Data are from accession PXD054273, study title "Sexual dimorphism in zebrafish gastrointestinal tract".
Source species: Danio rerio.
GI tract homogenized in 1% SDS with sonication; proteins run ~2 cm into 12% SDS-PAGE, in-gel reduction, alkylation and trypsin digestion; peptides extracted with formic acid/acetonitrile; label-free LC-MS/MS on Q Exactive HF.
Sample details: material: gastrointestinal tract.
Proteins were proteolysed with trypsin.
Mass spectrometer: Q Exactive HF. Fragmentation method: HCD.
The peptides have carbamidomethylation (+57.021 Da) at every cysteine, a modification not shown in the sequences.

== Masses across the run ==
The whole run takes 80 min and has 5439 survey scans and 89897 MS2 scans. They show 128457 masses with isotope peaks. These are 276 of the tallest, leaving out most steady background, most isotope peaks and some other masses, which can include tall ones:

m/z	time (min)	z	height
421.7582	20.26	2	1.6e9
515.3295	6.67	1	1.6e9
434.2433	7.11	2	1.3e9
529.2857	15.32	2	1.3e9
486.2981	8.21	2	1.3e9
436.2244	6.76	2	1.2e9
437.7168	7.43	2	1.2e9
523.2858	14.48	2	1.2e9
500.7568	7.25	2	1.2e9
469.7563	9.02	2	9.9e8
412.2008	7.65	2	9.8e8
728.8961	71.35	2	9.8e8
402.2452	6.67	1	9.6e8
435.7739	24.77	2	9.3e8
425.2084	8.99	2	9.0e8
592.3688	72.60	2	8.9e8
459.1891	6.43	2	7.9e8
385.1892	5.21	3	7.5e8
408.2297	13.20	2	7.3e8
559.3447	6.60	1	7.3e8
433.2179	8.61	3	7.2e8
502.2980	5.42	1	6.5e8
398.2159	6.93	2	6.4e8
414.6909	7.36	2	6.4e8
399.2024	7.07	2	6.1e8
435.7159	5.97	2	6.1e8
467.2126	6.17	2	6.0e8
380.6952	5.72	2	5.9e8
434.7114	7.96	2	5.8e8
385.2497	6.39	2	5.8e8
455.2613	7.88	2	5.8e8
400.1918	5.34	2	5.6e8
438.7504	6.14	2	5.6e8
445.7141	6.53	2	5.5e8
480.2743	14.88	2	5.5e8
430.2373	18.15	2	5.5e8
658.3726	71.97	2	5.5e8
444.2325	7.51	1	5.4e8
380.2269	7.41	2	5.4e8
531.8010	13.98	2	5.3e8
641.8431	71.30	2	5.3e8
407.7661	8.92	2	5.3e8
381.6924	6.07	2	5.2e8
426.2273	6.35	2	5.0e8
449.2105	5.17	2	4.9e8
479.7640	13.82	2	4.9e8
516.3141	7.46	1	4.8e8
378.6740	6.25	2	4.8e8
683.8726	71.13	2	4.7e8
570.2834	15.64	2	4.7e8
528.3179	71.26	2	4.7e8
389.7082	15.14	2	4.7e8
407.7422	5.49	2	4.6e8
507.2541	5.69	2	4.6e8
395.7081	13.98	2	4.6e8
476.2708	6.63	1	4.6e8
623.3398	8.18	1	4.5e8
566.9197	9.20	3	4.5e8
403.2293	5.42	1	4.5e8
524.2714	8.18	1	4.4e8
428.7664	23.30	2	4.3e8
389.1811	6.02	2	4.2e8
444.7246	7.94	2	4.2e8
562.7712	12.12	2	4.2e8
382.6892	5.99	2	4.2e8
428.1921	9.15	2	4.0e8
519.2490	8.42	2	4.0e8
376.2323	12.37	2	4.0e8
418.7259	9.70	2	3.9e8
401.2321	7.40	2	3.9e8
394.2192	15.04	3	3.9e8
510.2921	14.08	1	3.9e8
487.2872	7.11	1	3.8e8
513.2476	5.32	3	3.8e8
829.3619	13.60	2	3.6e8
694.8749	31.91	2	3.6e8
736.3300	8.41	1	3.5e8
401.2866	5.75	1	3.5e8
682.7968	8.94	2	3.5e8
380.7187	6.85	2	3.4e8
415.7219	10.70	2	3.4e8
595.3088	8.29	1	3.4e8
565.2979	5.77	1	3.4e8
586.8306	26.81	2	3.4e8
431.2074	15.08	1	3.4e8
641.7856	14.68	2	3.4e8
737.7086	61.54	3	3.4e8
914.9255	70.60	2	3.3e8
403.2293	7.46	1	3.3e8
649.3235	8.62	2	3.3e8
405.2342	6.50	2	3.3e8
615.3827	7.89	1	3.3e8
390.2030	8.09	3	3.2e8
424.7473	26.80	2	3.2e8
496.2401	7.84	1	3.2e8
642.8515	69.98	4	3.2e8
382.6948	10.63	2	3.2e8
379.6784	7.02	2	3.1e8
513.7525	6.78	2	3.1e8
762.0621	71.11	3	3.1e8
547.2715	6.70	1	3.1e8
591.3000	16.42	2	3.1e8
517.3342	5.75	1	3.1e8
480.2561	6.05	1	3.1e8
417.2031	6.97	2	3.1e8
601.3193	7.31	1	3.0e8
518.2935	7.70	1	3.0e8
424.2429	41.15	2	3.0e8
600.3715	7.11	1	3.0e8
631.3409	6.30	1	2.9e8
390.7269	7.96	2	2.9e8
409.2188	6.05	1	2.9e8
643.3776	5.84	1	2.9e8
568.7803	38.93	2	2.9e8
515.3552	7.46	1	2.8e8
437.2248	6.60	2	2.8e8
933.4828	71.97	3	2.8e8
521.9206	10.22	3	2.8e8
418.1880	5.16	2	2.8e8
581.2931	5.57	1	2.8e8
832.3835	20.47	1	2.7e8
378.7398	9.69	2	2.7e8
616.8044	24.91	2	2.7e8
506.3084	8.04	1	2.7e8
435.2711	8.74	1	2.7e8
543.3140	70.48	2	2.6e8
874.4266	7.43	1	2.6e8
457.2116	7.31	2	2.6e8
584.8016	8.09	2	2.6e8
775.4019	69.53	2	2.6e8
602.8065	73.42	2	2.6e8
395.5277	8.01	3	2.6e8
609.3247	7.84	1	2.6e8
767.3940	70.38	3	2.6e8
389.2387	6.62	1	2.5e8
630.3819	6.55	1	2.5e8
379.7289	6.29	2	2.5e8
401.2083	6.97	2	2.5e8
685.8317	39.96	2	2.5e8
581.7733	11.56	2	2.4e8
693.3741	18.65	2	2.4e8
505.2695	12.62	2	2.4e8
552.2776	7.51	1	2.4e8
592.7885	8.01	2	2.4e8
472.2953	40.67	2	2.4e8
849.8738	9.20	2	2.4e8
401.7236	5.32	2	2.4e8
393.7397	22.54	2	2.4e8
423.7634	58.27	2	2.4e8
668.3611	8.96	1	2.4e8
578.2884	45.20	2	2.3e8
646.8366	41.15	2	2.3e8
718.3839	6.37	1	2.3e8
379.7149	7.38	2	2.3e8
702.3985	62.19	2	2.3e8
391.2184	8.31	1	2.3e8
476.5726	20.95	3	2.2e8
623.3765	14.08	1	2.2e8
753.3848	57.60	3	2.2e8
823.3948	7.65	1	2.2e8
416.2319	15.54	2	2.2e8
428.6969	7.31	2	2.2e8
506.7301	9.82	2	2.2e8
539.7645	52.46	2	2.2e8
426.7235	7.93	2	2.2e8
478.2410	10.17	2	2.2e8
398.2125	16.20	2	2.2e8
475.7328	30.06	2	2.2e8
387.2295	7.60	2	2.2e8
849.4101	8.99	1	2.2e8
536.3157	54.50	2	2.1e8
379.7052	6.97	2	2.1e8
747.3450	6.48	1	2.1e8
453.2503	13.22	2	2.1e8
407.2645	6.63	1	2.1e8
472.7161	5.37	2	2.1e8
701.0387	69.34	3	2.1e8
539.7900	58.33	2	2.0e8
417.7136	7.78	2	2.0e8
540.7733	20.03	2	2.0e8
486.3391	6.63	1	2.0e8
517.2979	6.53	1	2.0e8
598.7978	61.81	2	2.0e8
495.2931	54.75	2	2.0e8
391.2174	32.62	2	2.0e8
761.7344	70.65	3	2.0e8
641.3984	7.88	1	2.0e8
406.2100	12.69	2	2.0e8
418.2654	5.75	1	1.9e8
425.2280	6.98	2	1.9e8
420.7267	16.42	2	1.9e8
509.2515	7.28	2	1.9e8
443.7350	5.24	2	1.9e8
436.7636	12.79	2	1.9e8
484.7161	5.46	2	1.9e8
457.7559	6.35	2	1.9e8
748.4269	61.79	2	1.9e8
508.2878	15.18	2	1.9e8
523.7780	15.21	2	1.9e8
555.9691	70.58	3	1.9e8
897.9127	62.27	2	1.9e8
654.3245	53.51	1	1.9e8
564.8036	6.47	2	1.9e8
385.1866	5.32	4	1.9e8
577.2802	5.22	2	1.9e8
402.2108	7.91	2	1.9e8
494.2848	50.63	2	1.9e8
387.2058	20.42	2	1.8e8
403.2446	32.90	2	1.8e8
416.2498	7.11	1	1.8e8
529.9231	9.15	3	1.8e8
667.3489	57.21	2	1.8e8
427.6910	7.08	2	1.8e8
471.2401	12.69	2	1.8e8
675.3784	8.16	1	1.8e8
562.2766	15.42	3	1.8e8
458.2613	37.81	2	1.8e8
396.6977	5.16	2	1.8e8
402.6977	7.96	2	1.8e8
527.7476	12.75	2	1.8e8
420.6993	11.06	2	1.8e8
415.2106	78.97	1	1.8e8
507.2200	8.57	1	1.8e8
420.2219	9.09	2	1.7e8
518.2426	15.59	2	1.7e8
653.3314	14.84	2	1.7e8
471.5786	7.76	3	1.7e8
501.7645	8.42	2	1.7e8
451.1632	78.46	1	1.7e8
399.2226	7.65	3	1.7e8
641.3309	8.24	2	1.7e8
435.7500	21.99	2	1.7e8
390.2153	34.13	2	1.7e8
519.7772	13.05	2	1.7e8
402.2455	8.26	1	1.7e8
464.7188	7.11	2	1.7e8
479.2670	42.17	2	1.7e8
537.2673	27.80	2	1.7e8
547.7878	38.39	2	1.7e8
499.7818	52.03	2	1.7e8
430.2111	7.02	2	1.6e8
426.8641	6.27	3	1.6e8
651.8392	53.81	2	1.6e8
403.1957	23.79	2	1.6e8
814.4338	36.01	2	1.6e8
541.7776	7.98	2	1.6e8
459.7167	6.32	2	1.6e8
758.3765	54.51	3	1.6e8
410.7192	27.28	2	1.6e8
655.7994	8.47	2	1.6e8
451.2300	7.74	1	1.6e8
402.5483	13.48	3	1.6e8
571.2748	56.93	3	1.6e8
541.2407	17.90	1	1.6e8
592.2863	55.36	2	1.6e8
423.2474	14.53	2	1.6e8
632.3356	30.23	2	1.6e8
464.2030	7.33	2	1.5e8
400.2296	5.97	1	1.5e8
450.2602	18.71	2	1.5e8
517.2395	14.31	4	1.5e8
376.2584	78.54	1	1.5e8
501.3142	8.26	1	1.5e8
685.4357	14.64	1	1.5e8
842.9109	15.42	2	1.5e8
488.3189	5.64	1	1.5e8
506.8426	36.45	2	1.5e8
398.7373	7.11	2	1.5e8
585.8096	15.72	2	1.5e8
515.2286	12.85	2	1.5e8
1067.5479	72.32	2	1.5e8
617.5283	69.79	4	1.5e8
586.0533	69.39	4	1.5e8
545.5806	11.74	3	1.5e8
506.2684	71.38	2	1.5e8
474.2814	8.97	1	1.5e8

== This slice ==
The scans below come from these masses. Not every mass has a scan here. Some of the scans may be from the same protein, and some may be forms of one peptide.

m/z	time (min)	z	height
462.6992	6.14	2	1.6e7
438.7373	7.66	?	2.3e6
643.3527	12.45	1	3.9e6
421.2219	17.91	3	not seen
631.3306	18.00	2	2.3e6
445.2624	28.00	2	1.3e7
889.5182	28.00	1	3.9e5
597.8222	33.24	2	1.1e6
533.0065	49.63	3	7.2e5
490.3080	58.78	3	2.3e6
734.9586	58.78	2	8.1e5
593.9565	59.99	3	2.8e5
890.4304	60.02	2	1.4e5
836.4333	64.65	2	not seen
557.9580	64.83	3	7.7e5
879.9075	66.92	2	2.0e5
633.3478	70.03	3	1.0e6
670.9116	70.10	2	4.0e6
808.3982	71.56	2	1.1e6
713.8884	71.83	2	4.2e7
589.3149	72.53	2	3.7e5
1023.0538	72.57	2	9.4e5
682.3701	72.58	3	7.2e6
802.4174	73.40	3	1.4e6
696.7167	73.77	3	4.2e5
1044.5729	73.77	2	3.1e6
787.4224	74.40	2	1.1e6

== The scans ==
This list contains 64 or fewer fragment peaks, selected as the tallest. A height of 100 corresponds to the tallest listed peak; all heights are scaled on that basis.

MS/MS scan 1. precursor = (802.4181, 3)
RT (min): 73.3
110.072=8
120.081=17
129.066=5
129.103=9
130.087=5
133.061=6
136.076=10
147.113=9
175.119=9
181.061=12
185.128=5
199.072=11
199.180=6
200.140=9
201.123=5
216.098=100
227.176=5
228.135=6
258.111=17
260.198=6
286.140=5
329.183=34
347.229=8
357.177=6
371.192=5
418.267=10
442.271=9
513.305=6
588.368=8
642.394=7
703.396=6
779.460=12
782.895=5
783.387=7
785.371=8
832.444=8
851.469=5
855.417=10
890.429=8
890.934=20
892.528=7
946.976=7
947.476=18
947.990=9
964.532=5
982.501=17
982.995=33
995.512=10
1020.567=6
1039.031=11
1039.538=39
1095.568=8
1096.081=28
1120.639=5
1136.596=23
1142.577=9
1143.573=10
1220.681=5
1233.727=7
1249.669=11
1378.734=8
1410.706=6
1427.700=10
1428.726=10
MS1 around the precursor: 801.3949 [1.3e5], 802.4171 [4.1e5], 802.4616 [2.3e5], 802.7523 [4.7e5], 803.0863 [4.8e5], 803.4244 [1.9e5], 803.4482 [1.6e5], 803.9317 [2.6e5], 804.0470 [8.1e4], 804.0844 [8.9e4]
Fragment matches:
immonium H 110.07
immonium F 120.08
internal AG 129.07
y1-H2O 129.10
y1-NH3 130.09
immonium Y 136.08
y1 147.11
internal LA 185.13
b2-NH3 199.07
internal IL-CO 199.18
y4-NH3^2 201.12
b2 216.10
internal IL 227.18
y2 260.20
internal GEV 286.14
b3 329.18
y3 347.23
internal DAVA 357.18
y4 418.27
b4 442.27
b5 513.31
y6 588.37
y7 703.40
y14^2 782.90
y8 832.44
y17^2 890.43
y18^2 946.98
y19^2 982.50
y19^2 iso1 983.00
y9 995.51
y20^2 1039.03
y21^2 1095.57
y10 1142.58
y10 iso1 1143.57
y13-NH3 1410.71
y13 1427.70
Assignment: SQILAIAGSHGEVFYEDAVASLK (prob. 0.99)

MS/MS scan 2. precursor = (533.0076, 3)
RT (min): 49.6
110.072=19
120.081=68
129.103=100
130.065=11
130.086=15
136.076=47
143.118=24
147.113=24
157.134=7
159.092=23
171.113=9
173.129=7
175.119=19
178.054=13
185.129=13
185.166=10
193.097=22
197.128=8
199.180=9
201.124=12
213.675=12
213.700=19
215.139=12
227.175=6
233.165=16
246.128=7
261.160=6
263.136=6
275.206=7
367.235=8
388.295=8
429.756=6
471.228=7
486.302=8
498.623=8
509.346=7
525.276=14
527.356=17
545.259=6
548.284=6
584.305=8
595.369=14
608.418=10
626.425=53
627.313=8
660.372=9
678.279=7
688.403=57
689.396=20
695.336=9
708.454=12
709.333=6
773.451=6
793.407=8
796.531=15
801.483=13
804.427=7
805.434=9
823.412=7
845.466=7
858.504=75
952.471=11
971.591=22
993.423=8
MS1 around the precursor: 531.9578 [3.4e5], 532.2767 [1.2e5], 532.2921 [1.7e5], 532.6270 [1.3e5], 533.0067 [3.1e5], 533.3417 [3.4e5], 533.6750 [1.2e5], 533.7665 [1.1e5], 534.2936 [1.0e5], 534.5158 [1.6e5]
Fragment matches:
y1-H2O 129.10
y1-NH3 130.09
y1 147.11
y2 275.21
y3 388.30
y8^2 429.76
y9^2 486.30
b5-H2O 509.35
b5 527.36
b6-H2O 608.42
b6 626.43
y6 688.40
b8 796.53
y7 801.48
y8 858.50
y9 971.59
Assignment: KIAITVIGIGNEIKK (prob. 0.99)

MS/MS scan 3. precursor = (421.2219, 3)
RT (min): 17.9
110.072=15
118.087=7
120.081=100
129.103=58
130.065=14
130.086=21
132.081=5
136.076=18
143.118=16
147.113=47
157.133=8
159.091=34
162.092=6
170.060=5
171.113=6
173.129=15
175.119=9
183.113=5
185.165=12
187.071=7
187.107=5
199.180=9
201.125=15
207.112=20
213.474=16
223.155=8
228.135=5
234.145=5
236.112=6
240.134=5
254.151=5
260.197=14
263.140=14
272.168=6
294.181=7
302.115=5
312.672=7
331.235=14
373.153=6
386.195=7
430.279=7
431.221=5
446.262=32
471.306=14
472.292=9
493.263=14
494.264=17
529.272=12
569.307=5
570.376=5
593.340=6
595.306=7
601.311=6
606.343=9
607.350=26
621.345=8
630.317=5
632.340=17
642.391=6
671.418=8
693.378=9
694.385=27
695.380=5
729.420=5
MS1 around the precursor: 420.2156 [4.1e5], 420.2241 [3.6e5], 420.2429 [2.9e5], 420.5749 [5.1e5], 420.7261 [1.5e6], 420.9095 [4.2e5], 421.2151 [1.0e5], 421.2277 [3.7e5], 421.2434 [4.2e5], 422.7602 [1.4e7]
Fragment matches:
y1-H2O 129.10
y1-NH3 130.09
y1 147.11
immonium W 159.09
b2-NH3 240.13
y2 260.20
y3 331.24
internal WDA 373.15
y4 446.26
b5 529.27
b6 630.32
y5 632.34
Assignment: KQGTNTWDALK (prob. 0.99)

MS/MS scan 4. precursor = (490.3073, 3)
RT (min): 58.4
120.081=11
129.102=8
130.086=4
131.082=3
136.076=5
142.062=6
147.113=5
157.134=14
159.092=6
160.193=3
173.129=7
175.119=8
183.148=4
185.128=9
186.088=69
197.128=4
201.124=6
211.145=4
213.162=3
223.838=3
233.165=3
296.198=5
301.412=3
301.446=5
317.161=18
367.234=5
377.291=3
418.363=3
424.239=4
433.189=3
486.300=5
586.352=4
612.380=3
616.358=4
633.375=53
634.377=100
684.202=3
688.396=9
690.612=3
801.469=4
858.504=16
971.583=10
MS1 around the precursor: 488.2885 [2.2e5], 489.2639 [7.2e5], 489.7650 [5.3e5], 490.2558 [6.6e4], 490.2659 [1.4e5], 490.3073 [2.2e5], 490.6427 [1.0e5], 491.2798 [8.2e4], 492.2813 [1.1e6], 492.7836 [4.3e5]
Against scan 2, the neutral mass is about 128.10 Da lighter. Recurring here: scan 2's y1, y6, y7, y8, y9 and y9^2.
Fragment matches:
y1-H2O 129.10
y1-NH3 130.09
y1 147.11
a2 157.13
internal TV-CO 173.13
b2 185.13
internal TV 201.12
y9^2 486.30
y11^2 586.35
y12-NH3^2 634.38
y6 688.40
y7 801.47
y8 858.50
y9 971.58
Assignment: IAITVIGIGNEIKK (prob. 0.99)

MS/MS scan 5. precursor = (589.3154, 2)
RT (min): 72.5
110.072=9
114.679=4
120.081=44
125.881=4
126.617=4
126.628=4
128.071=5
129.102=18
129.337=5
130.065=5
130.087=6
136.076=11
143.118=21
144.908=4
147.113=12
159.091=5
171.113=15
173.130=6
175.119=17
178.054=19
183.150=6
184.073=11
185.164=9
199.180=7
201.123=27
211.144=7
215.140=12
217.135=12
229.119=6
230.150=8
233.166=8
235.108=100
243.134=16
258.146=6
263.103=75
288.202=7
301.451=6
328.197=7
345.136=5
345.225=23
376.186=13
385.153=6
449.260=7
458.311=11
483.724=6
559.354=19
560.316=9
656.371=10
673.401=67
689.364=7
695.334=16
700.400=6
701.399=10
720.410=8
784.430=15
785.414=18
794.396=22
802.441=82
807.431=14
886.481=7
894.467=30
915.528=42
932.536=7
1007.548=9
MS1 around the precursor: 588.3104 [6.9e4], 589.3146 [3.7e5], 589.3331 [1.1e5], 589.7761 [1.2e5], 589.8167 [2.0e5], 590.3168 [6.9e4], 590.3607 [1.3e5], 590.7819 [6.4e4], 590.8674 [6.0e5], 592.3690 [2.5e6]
Fragment matches:
immonium F 120.08
internal IG-CO 143.12
internal IG 171.11
internal TI 215.14
a2 235.11
internal LE 243.13
b2 263.10
y2 288.20
y3-NH3 328.20
y3 345.23
b3 376.19
y8-H2O^2 449.26
y4 458.31
y5 559.35
y6-NH3 656.37
y6 673.40
y7-H2O 784.43
y7-NH3 785.41
y7 802.44
y8 915.53
Assignment: DFLENTIGRL (prob. 0.99)

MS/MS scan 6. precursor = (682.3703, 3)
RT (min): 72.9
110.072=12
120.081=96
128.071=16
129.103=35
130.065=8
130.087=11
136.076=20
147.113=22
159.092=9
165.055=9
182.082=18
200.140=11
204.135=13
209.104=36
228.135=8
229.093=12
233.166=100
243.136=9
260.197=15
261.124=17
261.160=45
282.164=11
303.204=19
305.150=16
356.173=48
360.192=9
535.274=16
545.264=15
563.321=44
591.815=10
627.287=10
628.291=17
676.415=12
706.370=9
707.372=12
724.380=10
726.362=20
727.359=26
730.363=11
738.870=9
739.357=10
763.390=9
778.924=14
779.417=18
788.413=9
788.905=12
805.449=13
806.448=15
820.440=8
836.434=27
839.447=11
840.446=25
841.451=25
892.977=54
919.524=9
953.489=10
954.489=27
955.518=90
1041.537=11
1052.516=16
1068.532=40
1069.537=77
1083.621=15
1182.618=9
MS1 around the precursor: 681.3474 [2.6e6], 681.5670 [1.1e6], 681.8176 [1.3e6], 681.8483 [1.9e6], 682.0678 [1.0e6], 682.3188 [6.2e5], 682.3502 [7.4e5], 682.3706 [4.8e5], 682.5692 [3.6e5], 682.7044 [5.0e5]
Fragment matches:
immonium F 120.08
y1-H2O 129.10
y1-NH3 130.09
y1 147.11
immonium W 159.09
a2 233.17
y2 260.20
b2 261.16
y14^2 778.92
y15^2 836.43
y7-NH3 841.45
y16^2 892.98
y8 955.52
y9 1083.62
Assignment: FLIDGSESIKPPSWDILK (prob. 0.90)

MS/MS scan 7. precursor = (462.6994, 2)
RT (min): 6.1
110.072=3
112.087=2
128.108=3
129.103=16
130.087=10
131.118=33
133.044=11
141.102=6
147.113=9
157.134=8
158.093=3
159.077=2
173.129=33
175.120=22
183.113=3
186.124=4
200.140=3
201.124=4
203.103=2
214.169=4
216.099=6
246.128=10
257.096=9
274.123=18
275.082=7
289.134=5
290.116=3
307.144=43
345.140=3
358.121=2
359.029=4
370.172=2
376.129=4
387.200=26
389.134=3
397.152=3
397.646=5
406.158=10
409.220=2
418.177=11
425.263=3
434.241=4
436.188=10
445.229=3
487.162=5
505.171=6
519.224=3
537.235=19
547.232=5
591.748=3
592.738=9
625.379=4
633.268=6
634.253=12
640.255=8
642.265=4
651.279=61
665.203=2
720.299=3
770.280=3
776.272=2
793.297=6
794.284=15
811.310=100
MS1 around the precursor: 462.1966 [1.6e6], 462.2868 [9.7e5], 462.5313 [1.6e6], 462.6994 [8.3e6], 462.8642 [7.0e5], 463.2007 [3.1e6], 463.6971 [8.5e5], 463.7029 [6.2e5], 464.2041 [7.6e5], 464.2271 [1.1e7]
Fragment matches:
y1-H2O 129.10
y1-NH3 130.09
immonium C(cam) 133.04
y1 147.11
internal NT 216.10
a2 246.13
b2 274.12
internal CN 275.08
y2-H2O 289.13
y2-NH3 290.12
y2 307.14
internal NTE 345.14
internal CNT-H2O 358.12
internal CNT 376.13
y6-H2O^2 397.15
y6-NH3^2 397.65
y6^2 406.16
y3-H2O 418.18
y3 436.19
internal CNTE 505.17
y4-H2O 519.22
y4 537.24
y5-H2O 633.27
y5-NH3 634.25
y5 651.28
y6-H2O 793.30
y6-NH3 794.28
y6 811.31
Assignment: ICNTECK (prob. 0.99)

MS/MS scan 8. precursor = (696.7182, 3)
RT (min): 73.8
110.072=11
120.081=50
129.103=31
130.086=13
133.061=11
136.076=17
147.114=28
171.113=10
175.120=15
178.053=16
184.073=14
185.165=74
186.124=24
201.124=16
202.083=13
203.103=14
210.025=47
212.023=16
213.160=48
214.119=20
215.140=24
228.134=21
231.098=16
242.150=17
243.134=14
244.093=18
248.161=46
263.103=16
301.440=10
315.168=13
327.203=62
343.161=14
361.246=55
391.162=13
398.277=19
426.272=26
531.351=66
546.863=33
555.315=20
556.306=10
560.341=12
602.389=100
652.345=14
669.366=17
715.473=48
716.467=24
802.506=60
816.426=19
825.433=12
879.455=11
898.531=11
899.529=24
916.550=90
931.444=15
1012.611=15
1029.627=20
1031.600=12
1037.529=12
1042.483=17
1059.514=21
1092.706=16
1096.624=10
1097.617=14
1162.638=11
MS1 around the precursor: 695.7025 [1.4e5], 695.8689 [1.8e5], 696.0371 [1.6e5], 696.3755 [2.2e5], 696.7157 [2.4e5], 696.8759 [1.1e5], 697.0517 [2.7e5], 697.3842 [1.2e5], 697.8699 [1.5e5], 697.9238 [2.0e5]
Fragment matches:
immonium F 120.08
y1-H2O 129.10
y1-NH3 130.09
y1 147.11
internal GI 171.11
internal NS-H2O 184.07
a2 185.17
internal NV-CO 186.12
internal SL 201.12
internal NS 202.08
b2 213.16
internal NV 214.12
internal LT 215.14
internal LN 228.13
internal QL 242.15
internal EN 244.09
y2 248.16
internal FD 263.10
internal LNS 315.17
b3 327.20
internal NVE 343.16
y3 361.25
internal ENF 391.16
a4 398.28
b4 426.27
y5 531.35
b5 555.32
y6 602.39
y7 715.47
y8 802.51
b7 816.43
y9-H2O 898.53
y9-NH3 899.53
y9 916.55
y10-NH3 1012.61
y10 1029.63
b9-NH3 1042.48
b9 1059.51
Assignment: VLNVENFDQLNSLAGILTK (prob. 0.99)

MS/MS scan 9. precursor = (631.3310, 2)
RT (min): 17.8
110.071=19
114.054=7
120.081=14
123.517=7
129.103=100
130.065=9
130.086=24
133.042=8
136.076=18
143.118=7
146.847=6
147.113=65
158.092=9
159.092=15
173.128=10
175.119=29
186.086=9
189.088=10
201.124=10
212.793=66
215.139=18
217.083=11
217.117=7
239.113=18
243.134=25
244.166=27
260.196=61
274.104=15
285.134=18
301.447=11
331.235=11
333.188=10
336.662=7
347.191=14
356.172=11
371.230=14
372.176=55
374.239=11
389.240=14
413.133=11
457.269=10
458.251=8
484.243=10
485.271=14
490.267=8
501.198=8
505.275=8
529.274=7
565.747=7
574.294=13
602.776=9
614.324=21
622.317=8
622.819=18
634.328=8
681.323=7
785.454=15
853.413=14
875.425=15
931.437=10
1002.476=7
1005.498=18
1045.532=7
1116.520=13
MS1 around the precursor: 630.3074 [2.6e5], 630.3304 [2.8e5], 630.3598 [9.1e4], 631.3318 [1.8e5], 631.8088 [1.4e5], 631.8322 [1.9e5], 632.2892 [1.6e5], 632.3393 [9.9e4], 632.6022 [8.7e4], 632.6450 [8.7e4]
Same neutral mass as scan 3, in a different charge state and at about the same time. The peaks in common include that scan's b5, y1, y2 and y3.
Fragment matches:
y1-H2O 129.10
y1-NH3 130.09
y1 147.11
immonium W 159.09
y2 260.20
y3 331.24
b5 529.27
y5-H2O 614.32
precursor-H2O^2 622.32
precursor-NH3^2 622.82
b8 931.44
b9 1002.48
y9 1005.50
y10-NH3 1116.52
Assignment: KQGTNTWDALK (prob. 0.98)

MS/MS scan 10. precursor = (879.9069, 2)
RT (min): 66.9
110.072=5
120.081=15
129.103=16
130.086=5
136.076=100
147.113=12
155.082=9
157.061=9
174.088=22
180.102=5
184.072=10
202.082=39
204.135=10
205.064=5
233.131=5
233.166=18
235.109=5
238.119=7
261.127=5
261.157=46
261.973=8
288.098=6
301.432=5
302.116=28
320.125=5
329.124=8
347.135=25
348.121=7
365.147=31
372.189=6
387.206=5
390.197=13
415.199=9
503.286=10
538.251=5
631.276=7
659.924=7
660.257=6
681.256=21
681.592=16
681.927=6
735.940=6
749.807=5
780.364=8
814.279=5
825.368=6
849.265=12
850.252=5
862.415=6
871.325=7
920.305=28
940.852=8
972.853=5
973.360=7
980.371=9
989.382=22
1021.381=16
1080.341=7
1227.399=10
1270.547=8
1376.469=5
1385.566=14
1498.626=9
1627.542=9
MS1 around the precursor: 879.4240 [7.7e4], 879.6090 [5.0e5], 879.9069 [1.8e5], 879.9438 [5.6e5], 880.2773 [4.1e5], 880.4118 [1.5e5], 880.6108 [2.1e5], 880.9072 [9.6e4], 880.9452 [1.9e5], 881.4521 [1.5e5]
Fragment matches:
immonium F 120.08
y1-H2O 129.10
y1-NH3 130.09
y1 147.11
a2 233.17
b2 261.16
y4 538.25
y7 825.37
y12 1270.55
y13 1385.57
y14 1498.63
Assignment: FLIDGSDSVSAEDFEK (prob. 0.90)

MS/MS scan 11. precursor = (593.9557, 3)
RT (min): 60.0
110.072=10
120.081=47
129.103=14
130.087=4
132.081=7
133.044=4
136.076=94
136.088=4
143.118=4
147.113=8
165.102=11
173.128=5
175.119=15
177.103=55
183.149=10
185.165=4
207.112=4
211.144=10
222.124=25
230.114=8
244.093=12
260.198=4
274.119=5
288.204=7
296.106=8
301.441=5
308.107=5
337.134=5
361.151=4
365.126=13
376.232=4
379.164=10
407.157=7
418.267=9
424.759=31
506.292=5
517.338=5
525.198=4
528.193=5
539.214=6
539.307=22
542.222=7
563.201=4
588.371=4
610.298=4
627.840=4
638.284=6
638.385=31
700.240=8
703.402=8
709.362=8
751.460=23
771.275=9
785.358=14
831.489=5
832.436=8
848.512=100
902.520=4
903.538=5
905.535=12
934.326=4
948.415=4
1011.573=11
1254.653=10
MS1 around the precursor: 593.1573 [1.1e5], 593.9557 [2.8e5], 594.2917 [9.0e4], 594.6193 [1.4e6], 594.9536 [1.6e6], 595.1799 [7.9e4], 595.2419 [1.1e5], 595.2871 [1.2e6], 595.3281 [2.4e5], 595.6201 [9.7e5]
Compared with scan 1, the neutral mass is about 625.39 Da lighter. Recurring here: scan 1's y1, y2, y4, y6, y7 and y8.
Fragment matches:
immonium H 110.07
immonium F 120.08
y1-H2O 129.10
y1-NH3 130.09
immonium Y 136.08
y1 147.11
y2 260.20
y4 418.27
y5 517.34
b6 539.21
y6 588.37
a7 610.30
b7 638.28
y7 703.40
b8 785.36
y8 832.44
b9 948.42
Assignment: AGSHGEVFYEDAVASLK (prob. 0.99)

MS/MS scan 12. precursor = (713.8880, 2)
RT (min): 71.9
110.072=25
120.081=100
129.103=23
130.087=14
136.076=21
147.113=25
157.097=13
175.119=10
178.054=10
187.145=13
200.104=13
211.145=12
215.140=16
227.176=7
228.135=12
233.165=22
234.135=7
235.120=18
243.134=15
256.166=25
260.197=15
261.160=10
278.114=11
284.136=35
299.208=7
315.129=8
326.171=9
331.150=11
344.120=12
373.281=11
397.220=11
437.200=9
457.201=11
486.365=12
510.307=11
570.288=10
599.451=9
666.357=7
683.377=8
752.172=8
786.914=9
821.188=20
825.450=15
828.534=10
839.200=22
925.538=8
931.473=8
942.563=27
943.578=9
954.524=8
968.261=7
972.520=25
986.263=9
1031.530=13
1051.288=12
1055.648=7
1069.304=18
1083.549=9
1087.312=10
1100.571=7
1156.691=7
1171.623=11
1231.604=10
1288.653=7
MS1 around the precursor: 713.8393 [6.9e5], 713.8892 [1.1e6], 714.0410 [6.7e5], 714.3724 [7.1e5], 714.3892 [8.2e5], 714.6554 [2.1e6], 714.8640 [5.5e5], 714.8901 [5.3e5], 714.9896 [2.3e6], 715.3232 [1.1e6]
Fragment matches:
immonium H 110.07
immonium F 120.08
a2 129.10
b2 157.10
internal GVA 228.14
b3 256.17
y2 284.14
y3 397.22
y4 510.31
y7 825.45
y8 972.52
y9-NH3 1083.55
y9 1100.57
y10 1171.62
Assignment: VGVAQFSDILLHQ (prob. 0.99)

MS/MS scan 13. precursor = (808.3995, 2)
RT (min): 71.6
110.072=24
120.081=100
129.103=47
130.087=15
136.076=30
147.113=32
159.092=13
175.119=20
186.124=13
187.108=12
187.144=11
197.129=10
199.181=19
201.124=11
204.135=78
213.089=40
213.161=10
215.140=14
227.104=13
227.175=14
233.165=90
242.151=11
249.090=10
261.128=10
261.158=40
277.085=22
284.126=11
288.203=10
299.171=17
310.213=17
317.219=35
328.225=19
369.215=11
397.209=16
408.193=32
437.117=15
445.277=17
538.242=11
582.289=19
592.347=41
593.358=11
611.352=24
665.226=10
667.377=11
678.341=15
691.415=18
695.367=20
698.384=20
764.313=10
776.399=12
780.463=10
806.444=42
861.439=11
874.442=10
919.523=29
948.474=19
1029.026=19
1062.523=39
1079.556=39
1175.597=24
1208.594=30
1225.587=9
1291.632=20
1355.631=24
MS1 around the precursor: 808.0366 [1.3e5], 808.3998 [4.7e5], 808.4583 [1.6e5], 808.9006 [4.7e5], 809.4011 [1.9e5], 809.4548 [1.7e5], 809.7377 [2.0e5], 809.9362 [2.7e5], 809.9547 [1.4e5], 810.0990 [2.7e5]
Fragment matches:
immonium F 120.08
y1-H2O 129.10
y1-NH3 130.09
y1 147.11
y2-H2O 186.12
y2-NH3 187.11
y2 204.14
a2 233.17
internal QI 242.15
internal M(+15.99)E-CO 249.09
internal IM(+15.99) 261.13
b2 261.16
internal M(+15.99)E 277.09
internal QIG 299.17
y3 317.22
b3 408.19
internal M(+15.99)EC 437.12
y4 445.28
y5 592.35
y6 691.42
precursor-CH4SO^2 776.40
y7 806.44
y8 919.52
y9-NH3 1062.52
y9 1079.56
y10 1208.59
y11-CH4SO 1291.63
y11 1355.63
Assignment: FIM(+15.99)ECLDVFQIGK (prob. 0.99)

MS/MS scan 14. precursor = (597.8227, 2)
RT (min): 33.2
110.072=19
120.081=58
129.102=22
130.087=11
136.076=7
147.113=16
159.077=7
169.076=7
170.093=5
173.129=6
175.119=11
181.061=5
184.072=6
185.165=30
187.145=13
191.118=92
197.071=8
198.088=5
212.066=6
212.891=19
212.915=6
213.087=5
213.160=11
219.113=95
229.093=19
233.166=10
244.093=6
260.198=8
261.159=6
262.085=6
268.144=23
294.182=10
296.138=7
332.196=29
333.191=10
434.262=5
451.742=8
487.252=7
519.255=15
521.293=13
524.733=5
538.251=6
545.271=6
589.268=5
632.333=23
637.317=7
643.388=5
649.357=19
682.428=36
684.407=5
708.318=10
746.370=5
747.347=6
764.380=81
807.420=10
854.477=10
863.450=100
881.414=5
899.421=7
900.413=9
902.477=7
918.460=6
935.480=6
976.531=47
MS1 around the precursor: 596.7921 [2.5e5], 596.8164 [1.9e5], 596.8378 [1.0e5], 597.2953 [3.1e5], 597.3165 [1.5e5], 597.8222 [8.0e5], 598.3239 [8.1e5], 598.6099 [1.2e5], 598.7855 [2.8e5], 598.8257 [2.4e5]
Fragment matches:
immonium F 120.08
y1-H2O 129.10
y1-NH3 130.09
y1 147.11
internal IV-CO 185.17
a2 191.12
internal IV 213.16
b2 219.11
internal FI-CO 233.17
internal DQ 244.09
y2 260.20
internal FI 261.16
b3 332.20
y4 434.26
y5 521.29
y6-NH3 632.33
y6 649.36
y7-H2O 746.37
y7-NH3 747.35
y7 764.38
y8 863.45
y9 976.53
Assignment: AFIVDQSSSIK (prob. 0.99)

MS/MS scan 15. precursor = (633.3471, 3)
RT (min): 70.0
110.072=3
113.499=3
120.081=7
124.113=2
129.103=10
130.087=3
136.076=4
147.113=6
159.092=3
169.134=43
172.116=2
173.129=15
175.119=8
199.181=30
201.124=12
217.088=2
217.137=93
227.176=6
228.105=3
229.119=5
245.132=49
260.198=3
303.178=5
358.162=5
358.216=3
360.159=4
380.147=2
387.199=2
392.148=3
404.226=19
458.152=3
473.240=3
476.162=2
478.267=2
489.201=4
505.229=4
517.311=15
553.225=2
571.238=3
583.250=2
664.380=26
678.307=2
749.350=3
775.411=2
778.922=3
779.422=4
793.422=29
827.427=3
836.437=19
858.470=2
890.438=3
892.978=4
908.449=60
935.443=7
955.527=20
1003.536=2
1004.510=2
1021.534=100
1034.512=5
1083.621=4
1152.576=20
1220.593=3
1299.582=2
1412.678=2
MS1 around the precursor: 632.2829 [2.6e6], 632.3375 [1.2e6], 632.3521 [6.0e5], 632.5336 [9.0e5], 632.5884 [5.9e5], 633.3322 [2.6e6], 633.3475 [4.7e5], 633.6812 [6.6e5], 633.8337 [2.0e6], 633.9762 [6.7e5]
Compared with scan 6, the neutral mass is about 147.07 Da lighter. Shared peaks include scan 6's y1, y2, y8, y9, y14^2, y15^2 and y16^2.
Fragment matches:
y1-H2O 129.10
y1-NH3 130.09
y1 147.11
immonium W 159.09
a2 199.18
b2 227.18
y2 260.20
y8^2 478.27
y14^2 778.92
y14^2 iso1 779.42
y15-H2O^2 827.43
y15^2 836.44
y7 858.47
y16^2 892.98
y8 955.53
y9 1083.62
Assignment: LIDGSESIKPPSWDILK (prob. 0.90)

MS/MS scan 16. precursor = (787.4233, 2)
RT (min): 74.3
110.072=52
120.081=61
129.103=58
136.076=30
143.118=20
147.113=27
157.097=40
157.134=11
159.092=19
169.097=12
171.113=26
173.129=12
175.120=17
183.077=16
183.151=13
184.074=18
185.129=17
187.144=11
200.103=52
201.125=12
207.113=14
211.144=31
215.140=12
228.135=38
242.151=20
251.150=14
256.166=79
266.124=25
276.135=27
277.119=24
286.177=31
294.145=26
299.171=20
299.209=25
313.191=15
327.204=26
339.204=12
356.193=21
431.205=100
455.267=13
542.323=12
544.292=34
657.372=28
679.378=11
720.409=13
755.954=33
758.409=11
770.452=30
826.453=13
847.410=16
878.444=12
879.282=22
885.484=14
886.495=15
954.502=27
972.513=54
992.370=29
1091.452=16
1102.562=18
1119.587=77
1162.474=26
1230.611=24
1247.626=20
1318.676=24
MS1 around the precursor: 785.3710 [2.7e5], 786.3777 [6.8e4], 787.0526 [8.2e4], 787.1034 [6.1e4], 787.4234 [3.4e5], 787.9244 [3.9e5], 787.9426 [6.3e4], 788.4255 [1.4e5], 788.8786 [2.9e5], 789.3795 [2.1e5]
Against scan 12, the neutral mass is about 147.07 Da heavier. The peaks in common include scan 12's b2 and b3. Moved by the same mass: that scan's y2 to 431.21 (y3 here), y3 to 544.29 (y4 here), y4 to 657.37 (y5 here), y7 to 972.51 (y8 here), y8 to 1119.59 (y9 here).
Fragment matches:
immonium H 110.07
immonium F 120.08
a2 129.10
internal VA-CO 143.12
b2 157.10
internal VA 171.11
internal AQ 200.10
internal GVA 228.14
internal LH 251.15
b3 256.17
internal HQ 266.12
y2-H2O 276.14
y2-NH3 277.12
y2 294.15
internal VAQ 299.17
a4 299.21
b4 327.20
internal GVAQ 356.19
y3 431.21
b5 455.27
y4 544.29
y5 657.37
y6 770.45
y7 885.48
y7 iso1 886.50
y8-H2O 954.50
y8 972.51
y9-NH3 1102.56
y9 1119.59
y10-NH3 1230.61
y10 1247.63
y11 1318.68
Assignment: VGVAQFSDILLHQF (prob. 0.99)

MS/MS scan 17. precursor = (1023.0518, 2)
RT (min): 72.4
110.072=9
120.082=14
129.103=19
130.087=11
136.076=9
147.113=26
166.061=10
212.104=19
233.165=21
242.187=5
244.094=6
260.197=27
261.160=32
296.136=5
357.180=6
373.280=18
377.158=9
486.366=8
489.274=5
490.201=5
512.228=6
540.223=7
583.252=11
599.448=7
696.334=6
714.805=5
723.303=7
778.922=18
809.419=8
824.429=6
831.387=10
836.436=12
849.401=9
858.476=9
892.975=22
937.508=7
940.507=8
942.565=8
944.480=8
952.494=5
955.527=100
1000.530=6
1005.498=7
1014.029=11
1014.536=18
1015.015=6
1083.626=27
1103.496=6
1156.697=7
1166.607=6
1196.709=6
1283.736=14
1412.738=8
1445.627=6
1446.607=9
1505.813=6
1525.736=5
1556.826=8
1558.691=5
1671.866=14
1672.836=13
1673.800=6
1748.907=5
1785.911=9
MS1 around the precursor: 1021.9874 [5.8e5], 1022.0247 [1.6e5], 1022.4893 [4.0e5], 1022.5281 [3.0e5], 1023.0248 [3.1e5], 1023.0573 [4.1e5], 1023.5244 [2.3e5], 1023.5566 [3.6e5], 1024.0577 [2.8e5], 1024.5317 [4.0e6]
The same neutral mass as scan 6, at another charge and at about the same time. Shared peaks include scan 6's b2, y1, y2, y8, y9, y14^2, y15^2 and y16^2.
Fragment matches:
immonium F 120.08
y1-H2O 129.10
y1-NH3 130.09
y1 147.11
a2 233.17
y2-H2O 242.19
y2 260.20
b2 261.16
y3 373.28
b4 489.27
internal PPSWD 583.25
internal PPSWDI 696.33
y14^2 778.92
b8-H2O 831.39
y15^2 836.44
b8 849.40
y7 858.48
y16^2 892.98
y8-H2O 937.51
y17-H2O^2 940.51
b9-H2O 944.48
y8 955.53
precursor-NH3^2 1014.54
y9 1083.63
y10 1196.71
y11 1283.74
y14 1556.83
y15 1671.87
b15 1672.84
b16 1785.91
Assignment: FLIDGSESIKPPSWDILK (prob. 0.99)

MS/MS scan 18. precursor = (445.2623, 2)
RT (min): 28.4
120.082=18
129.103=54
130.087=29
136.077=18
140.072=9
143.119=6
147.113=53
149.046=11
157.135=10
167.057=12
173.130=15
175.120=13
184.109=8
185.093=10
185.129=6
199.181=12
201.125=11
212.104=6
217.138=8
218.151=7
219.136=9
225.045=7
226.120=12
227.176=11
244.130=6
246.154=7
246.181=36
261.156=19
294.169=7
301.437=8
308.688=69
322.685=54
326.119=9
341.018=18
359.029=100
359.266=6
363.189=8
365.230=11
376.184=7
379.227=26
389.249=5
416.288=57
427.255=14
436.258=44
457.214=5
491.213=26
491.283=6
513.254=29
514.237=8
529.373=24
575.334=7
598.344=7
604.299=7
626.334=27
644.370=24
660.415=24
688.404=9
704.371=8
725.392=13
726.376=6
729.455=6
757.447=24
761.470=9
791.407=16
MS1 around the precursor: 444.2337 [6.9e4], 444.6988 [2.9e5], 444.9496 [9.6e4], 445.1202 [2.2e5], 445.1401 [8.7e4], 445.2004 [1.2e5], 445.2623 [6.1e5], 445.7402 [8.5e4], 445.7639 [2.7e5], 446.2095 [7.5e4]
Fragment matches:
y1-H2O 129.10
y1-NH3 130.09
y1 147.11
b2-H2O 212.10
y2 246.18
y3 359.27
y4 416.29
precursor-H2O^2 436.26
b4-NH3 457.21
b5-H2O 513.25
b5-NH3 514.24
y5 529.37
b6-H2O 626.33
y6 660.42
Assignment: QTMIGIVK (prob. 0.99)

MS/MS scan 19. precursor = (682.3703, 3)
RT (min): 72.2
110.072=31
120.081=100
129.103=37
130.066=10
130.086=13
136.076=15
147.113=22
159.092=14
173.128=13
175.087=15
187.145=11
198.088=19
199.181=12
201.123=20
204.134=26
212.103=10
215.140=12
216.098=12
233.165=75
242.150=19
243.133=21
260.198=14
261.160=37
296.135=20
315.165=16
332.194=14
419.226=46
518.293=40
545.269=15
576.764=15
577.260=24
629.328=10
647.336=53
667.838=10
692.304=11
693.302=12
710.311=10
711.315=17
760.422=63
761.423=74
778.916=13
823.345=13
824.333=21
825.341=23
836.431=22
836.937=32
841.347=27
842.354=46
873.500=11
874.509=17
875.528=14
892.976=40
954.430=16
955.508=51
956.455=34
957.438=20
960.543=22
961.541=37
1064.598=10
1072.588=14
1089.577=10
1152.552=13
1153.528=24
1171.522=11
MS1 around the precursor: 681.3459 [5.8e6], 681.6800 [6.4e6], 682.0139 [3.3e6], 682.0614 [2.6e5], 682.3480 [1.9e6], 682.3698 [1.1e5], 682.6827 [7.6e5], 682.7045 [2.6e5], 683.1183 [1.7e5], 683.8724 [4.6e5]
The same precursor as scan 6. Recurring here: scan 6's b2, y1, y2, y8, y14^2, y15^2 and y16^2.
Fragment matches:
immonium F 120.08
y1-H2O 129.10
y1-NH3 130.09
y1 147.11
immonium W 159.09
y3^2 187.15
a2 233.17
y2 260.20
b2 261.16
y6 761.42
y14^2 778.92
y15^2 836.43
y15^2 iso1 836.94
y16^2 892.98
y8 955.51
b10-H2O 1072.59
Assignment: FLIDGSESIKPPSWDILK (prob. 0.90)

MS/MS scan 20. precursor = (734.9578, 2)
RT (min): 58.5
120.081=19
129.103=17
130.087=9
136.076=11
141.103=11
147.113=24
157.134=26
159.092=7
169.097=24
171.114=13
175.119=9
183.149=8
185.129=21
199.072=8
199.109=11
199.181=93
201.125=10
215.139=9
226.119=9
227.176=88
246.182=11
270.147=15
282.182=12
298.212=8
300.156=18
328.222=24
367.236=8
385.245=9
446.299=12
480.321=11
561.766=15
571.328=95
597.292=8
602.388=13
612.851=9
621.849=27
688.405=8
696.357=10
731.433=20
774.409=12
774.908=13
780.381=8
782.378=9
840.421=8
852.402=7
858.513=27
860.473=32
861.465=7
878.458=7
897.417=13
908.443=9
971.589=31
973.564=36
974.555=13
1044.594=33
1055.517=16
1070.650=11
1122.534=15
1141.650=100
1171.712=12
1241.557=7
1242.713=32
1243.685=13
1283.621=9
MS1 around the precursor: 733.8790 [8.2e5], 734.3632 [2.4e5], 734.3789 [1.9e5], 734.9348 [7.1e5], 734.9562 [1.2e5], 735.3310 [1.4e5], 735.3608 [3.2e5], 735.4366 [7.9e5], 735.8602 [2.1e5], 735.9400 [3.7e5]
The same neutral mass as scan 4, at another charge and at about the same time. Shared peaks include that scan's b2, y1, y6, y8 and y9.
Fragment matches:
y1-H2O 129.10
y1-NH3 130.09
y1 147.11
a2 157.13
b2 185.13
b3 298.21
b5-H2O 480.32
y6 688.41
y8 858.51
y9 971.59
y10 1070.65
y11 1171.71
Assignment: IAITVIGIGNEIKK (prob. 0.99)

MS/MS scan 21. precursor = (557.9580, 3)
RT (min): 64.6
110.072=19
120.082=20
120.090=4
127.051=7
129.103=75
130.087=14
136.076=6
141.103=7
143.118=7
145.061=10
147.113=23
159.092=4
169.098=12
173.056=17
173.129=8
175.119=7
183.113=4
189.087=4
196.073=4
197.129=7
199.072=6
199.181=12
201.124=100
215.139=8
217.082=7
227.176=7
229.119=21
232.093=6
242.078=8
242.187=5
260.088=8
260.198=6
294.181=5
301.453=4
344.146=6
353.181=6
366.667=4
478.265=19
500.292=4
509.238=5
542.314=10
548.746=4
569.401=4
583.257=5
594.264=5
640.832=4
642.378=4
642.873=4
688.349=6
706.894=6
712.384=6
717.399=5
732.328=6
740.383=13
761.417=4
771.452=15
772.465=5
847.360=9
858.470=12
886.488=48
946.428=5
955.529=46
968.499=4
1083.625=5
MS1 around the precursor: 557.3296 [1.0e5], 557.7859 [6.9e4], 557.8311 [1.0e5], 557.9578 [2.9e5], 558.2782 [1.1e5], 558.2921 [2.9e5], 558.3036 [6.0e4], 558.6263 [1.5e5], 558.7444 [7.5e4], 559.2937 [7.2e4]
Relative to scan 15, this peptide measures about 226.17 Da lighter. The peaks in common include that scan's y1, y2, y7, y8, y8^2 and y9.
Fragment matches:
y1-H2O 129.10
y1-NH3 130.09
a2 145.06
y1 147.11
immonium W 159.09
b2 173.06
a3 232.09
b3-H2O 242.08
y2-H2O 242.19
b3 260.09
y2 260.20
y8^2 478.27
y9^2 542.31
internal PPSWD 583.26
y11^2 642.38
y12^2 706.89
y6 761.42
y7 858.47
y8 955.53
y9 1083.63
Assignment: DGSESIKPPSWDILK (prob. 0.99)

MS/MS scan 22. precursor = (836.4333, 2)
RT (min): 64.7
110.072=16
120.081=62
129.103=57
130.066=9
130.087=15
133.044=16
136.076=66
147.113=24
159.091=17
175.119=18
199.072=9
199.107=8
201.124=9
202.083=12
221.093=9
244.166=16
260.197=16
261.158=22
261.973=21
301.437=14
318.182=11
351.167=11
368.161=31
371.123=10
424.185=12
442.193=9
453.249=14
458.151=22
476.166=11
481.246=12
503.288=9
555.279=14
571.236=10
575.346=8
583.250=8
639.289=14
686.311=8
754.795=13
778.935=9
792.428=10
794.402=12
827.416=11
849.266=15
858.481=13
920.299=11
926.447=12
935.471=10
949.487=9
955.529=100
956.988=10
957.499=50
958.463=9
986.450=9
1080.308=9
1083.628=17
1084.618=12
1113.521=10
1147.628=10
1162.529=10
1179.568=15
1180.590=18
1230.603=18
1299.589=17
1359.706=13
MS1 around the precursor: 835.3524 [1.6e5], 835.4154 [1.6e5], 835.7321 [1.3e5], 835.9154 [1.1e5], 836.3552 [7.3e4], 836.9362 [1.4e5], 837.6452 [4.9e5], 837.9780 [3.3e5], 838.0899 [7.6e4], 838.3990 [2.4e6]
Same neutral mass as scan 21, at another charge and at about the same time. Shared peaks include that scan's y1, y2, y7, y8 and y9.
Fragment matches:
y1-H2O 129.10
y1-NH3 130.09
y1 147.11
immonium W 159.09
y2 260.20
b4-H2O 371.12
b5-H2O 458.15
b5 476.17
b6-H2O 571.24
internal PPSWD 583.25
y7 858.48
y8 955.53
y9 1083.63
b12 1299.59
Assignment: DGSESIKPPSWDILK (prob. 0.99)

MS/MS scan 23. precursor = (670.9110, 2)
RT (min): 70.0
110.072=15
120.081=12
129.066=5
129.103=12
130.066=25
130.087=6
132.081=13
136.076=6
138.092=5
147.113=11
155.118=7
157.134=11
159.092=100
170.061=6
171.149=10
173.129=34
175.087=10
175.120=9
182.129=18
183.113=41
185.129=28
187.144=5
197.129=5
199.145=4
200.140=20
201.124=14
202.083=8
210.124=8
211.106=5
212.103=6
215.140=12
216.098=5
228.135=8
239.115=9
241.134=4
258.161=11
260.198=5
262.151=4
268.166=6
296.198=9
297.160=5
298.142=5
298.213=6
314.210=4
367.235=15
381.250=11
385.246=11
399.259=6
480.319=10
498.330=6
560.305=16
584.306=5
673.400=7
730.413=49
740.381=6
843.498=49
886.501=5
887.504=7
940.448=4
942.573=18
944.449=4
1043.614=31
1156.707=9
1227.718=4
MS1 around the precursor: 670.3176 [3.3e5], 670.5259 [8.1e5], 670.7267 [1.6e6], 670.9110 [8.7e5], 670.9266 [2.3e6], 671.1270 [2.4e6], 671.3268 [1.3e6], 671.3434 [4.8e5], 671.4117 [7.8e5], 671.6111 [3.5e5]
Compared with scan 4, this peptide measures about 128.09 Da lighter. The peaks in common include that scan's b2 and y1. Shifted by that mass: scan 4's y6 to 560.31 (y5 here), y8 to 730.41 (y7 here), y9 to 843.50 (y8 here).
Fragment matches:
y1-H2O 129.10
y1-NH3 130.09
y1 147.11
a2 157.13
b2 185.13
internal GIG 228.14
y2 260.20
internal ITV-H2O 296.20
b3 298.21
internal ITV 314.21
b4-H2O 381.25
internal AITV 385.25
b4 399.26
b5-H2O 480.32
b5 498.33
y5 560.31
y7 730.41
y8 843.50
y9 942.57
y10 1043.61
y11 1156.71
Assignment: IAITVIGIGNEIK (prob. 0.99)

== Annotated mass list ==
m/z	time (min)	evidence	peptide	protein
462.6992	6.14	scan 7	ICNTECK	Collagen alpha-6(VI) chain isoform X1 (A0AC58H351)
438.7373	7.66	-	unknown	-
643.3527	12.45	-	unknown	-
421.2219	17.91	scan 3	KQGTNTWDALK	Collagen alpha-6(VI) chain isoform X1 (A0AC58H351)
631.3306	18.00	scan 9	KQGTNTWDALK	Collagen alpha-6(VI) chain isoform X1 (A0AC58H351)
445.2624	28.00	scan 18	QTMIGIVK	Collagen alpha-6(VI) chain isoform X1 (A0AC58H351)
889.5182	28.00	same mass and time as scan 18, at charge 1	QTMIGIVK	Collagen alpha-6(VI) chain isoform X1 (A0AC58H351)
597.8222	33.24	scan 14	AFIVDQSSSIK	Collagen alpha-6(VI) chain isoform X1 (A0AC58H351)
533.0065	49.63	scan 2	KIAITVIGIGNEIKK	Collagen alpha-6(VI) chain isoform X1 (A0AC58H351)
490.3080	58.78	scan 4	IAITVIGIGNEIKK	Collagen alpha-6(VI) chain isoform X1 (A0AC58H351)
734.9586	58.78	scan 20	IAITVIGIGNEIKK	Collagen alpha-6(VI) chain isoform X1 (A0AC58H351)
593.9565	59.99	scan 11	AGSHGEVFYEDAVASLK	Collagen alpha-6(VI) chain isoform X1 (A0AC58H351)
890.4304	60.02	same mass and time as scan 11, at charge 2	AGSHGEVFYEDAVASLK	Collagen alpha-6(VI) chain isoform X1 (A0AC58H351)
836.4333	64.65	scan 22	DGSESIKPPSWDILK	Collagen alpha-6(VI) chain isoform X1 (A0AC58H351)
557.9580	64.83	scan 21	DGSESIKPPSWDILK	Collagen alpha-6(VI) chain isoform X1 (A0AC58H351)
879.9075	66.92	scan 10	FLIDGSDSVSAEDFEK	Collagen alpha-6(VI) chain isoform X1 (A0AC58H351)
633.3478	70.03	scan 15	LIDGSESIKPPSWDILK	Collagen alpha-6(VI) chain isoform X1 (A0AC58H351)
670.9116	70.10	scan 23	IAITVIGIGNEIK	Collagen alpha-6(VI) chain isoform X1 (A0AC58H351)
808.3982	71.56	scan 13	FIM(+15.99)ECLDVFQIGK	Collagen alpha-6(VI) chain isoform X1 (A0AC58H351)
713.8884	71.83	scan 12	VGVAQFSDILLHQ	Collagen alpha-6(VI) chain isoform X1 (A0AC58H351)
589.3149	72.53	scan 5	DFLENTIGRL	Collagen alpha-6(VI) chain isoform X1 (A0AC58H351)
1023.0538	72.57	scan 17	FLIDGSESIKPPSWDILK	Collagen alpha-6(VI) chain isoform X1 (A0AC58H351)
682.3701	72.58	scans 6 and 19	FLIDGSESIKPPSWDILK	Collagen alpha-6(VI) chain isoform X1 (A0AC58H351)
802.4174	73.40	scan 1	SQILAIAGSHGEVFYEDAVASLK	Collagen alpha-6(VI) chain isoform X1 (A0AC58H351)
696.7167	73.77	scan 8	VLNVENFDQLNSLAGILTK	Collagen alpha-6(VI) chain isoform X1 (A0AC58H351)
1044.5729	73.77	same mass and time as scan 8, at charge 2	VLNVENFDQLNSLAGILTK	Collagen alpha-6(VI) chain isoform X1 (A0AC58H351)
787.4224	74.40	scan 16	VGVAQFSDILLHQF	Collagen alpha-6(VI) chain isoform X1 (A0AC58H351)

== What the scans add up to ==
- Scans 1, 2, 3, 4, 5, 6, 7, 8, 9, 10, 11, 12, 13, 14, 15, 16, 17, 18, 19, 20, 21, 22 and 23: 18 peptides of Collagen alpha-6(VI) chain isoform X1 (LOC100535278, A0AC58H351). These scans cover residues 622-632, 641-650, 778-796, 848-860, 1019-1034, 1157-1179, 1189-1195, 1395-1420, 1431-1444, 1466-1476 and 1522-1536 of its 2774 residues.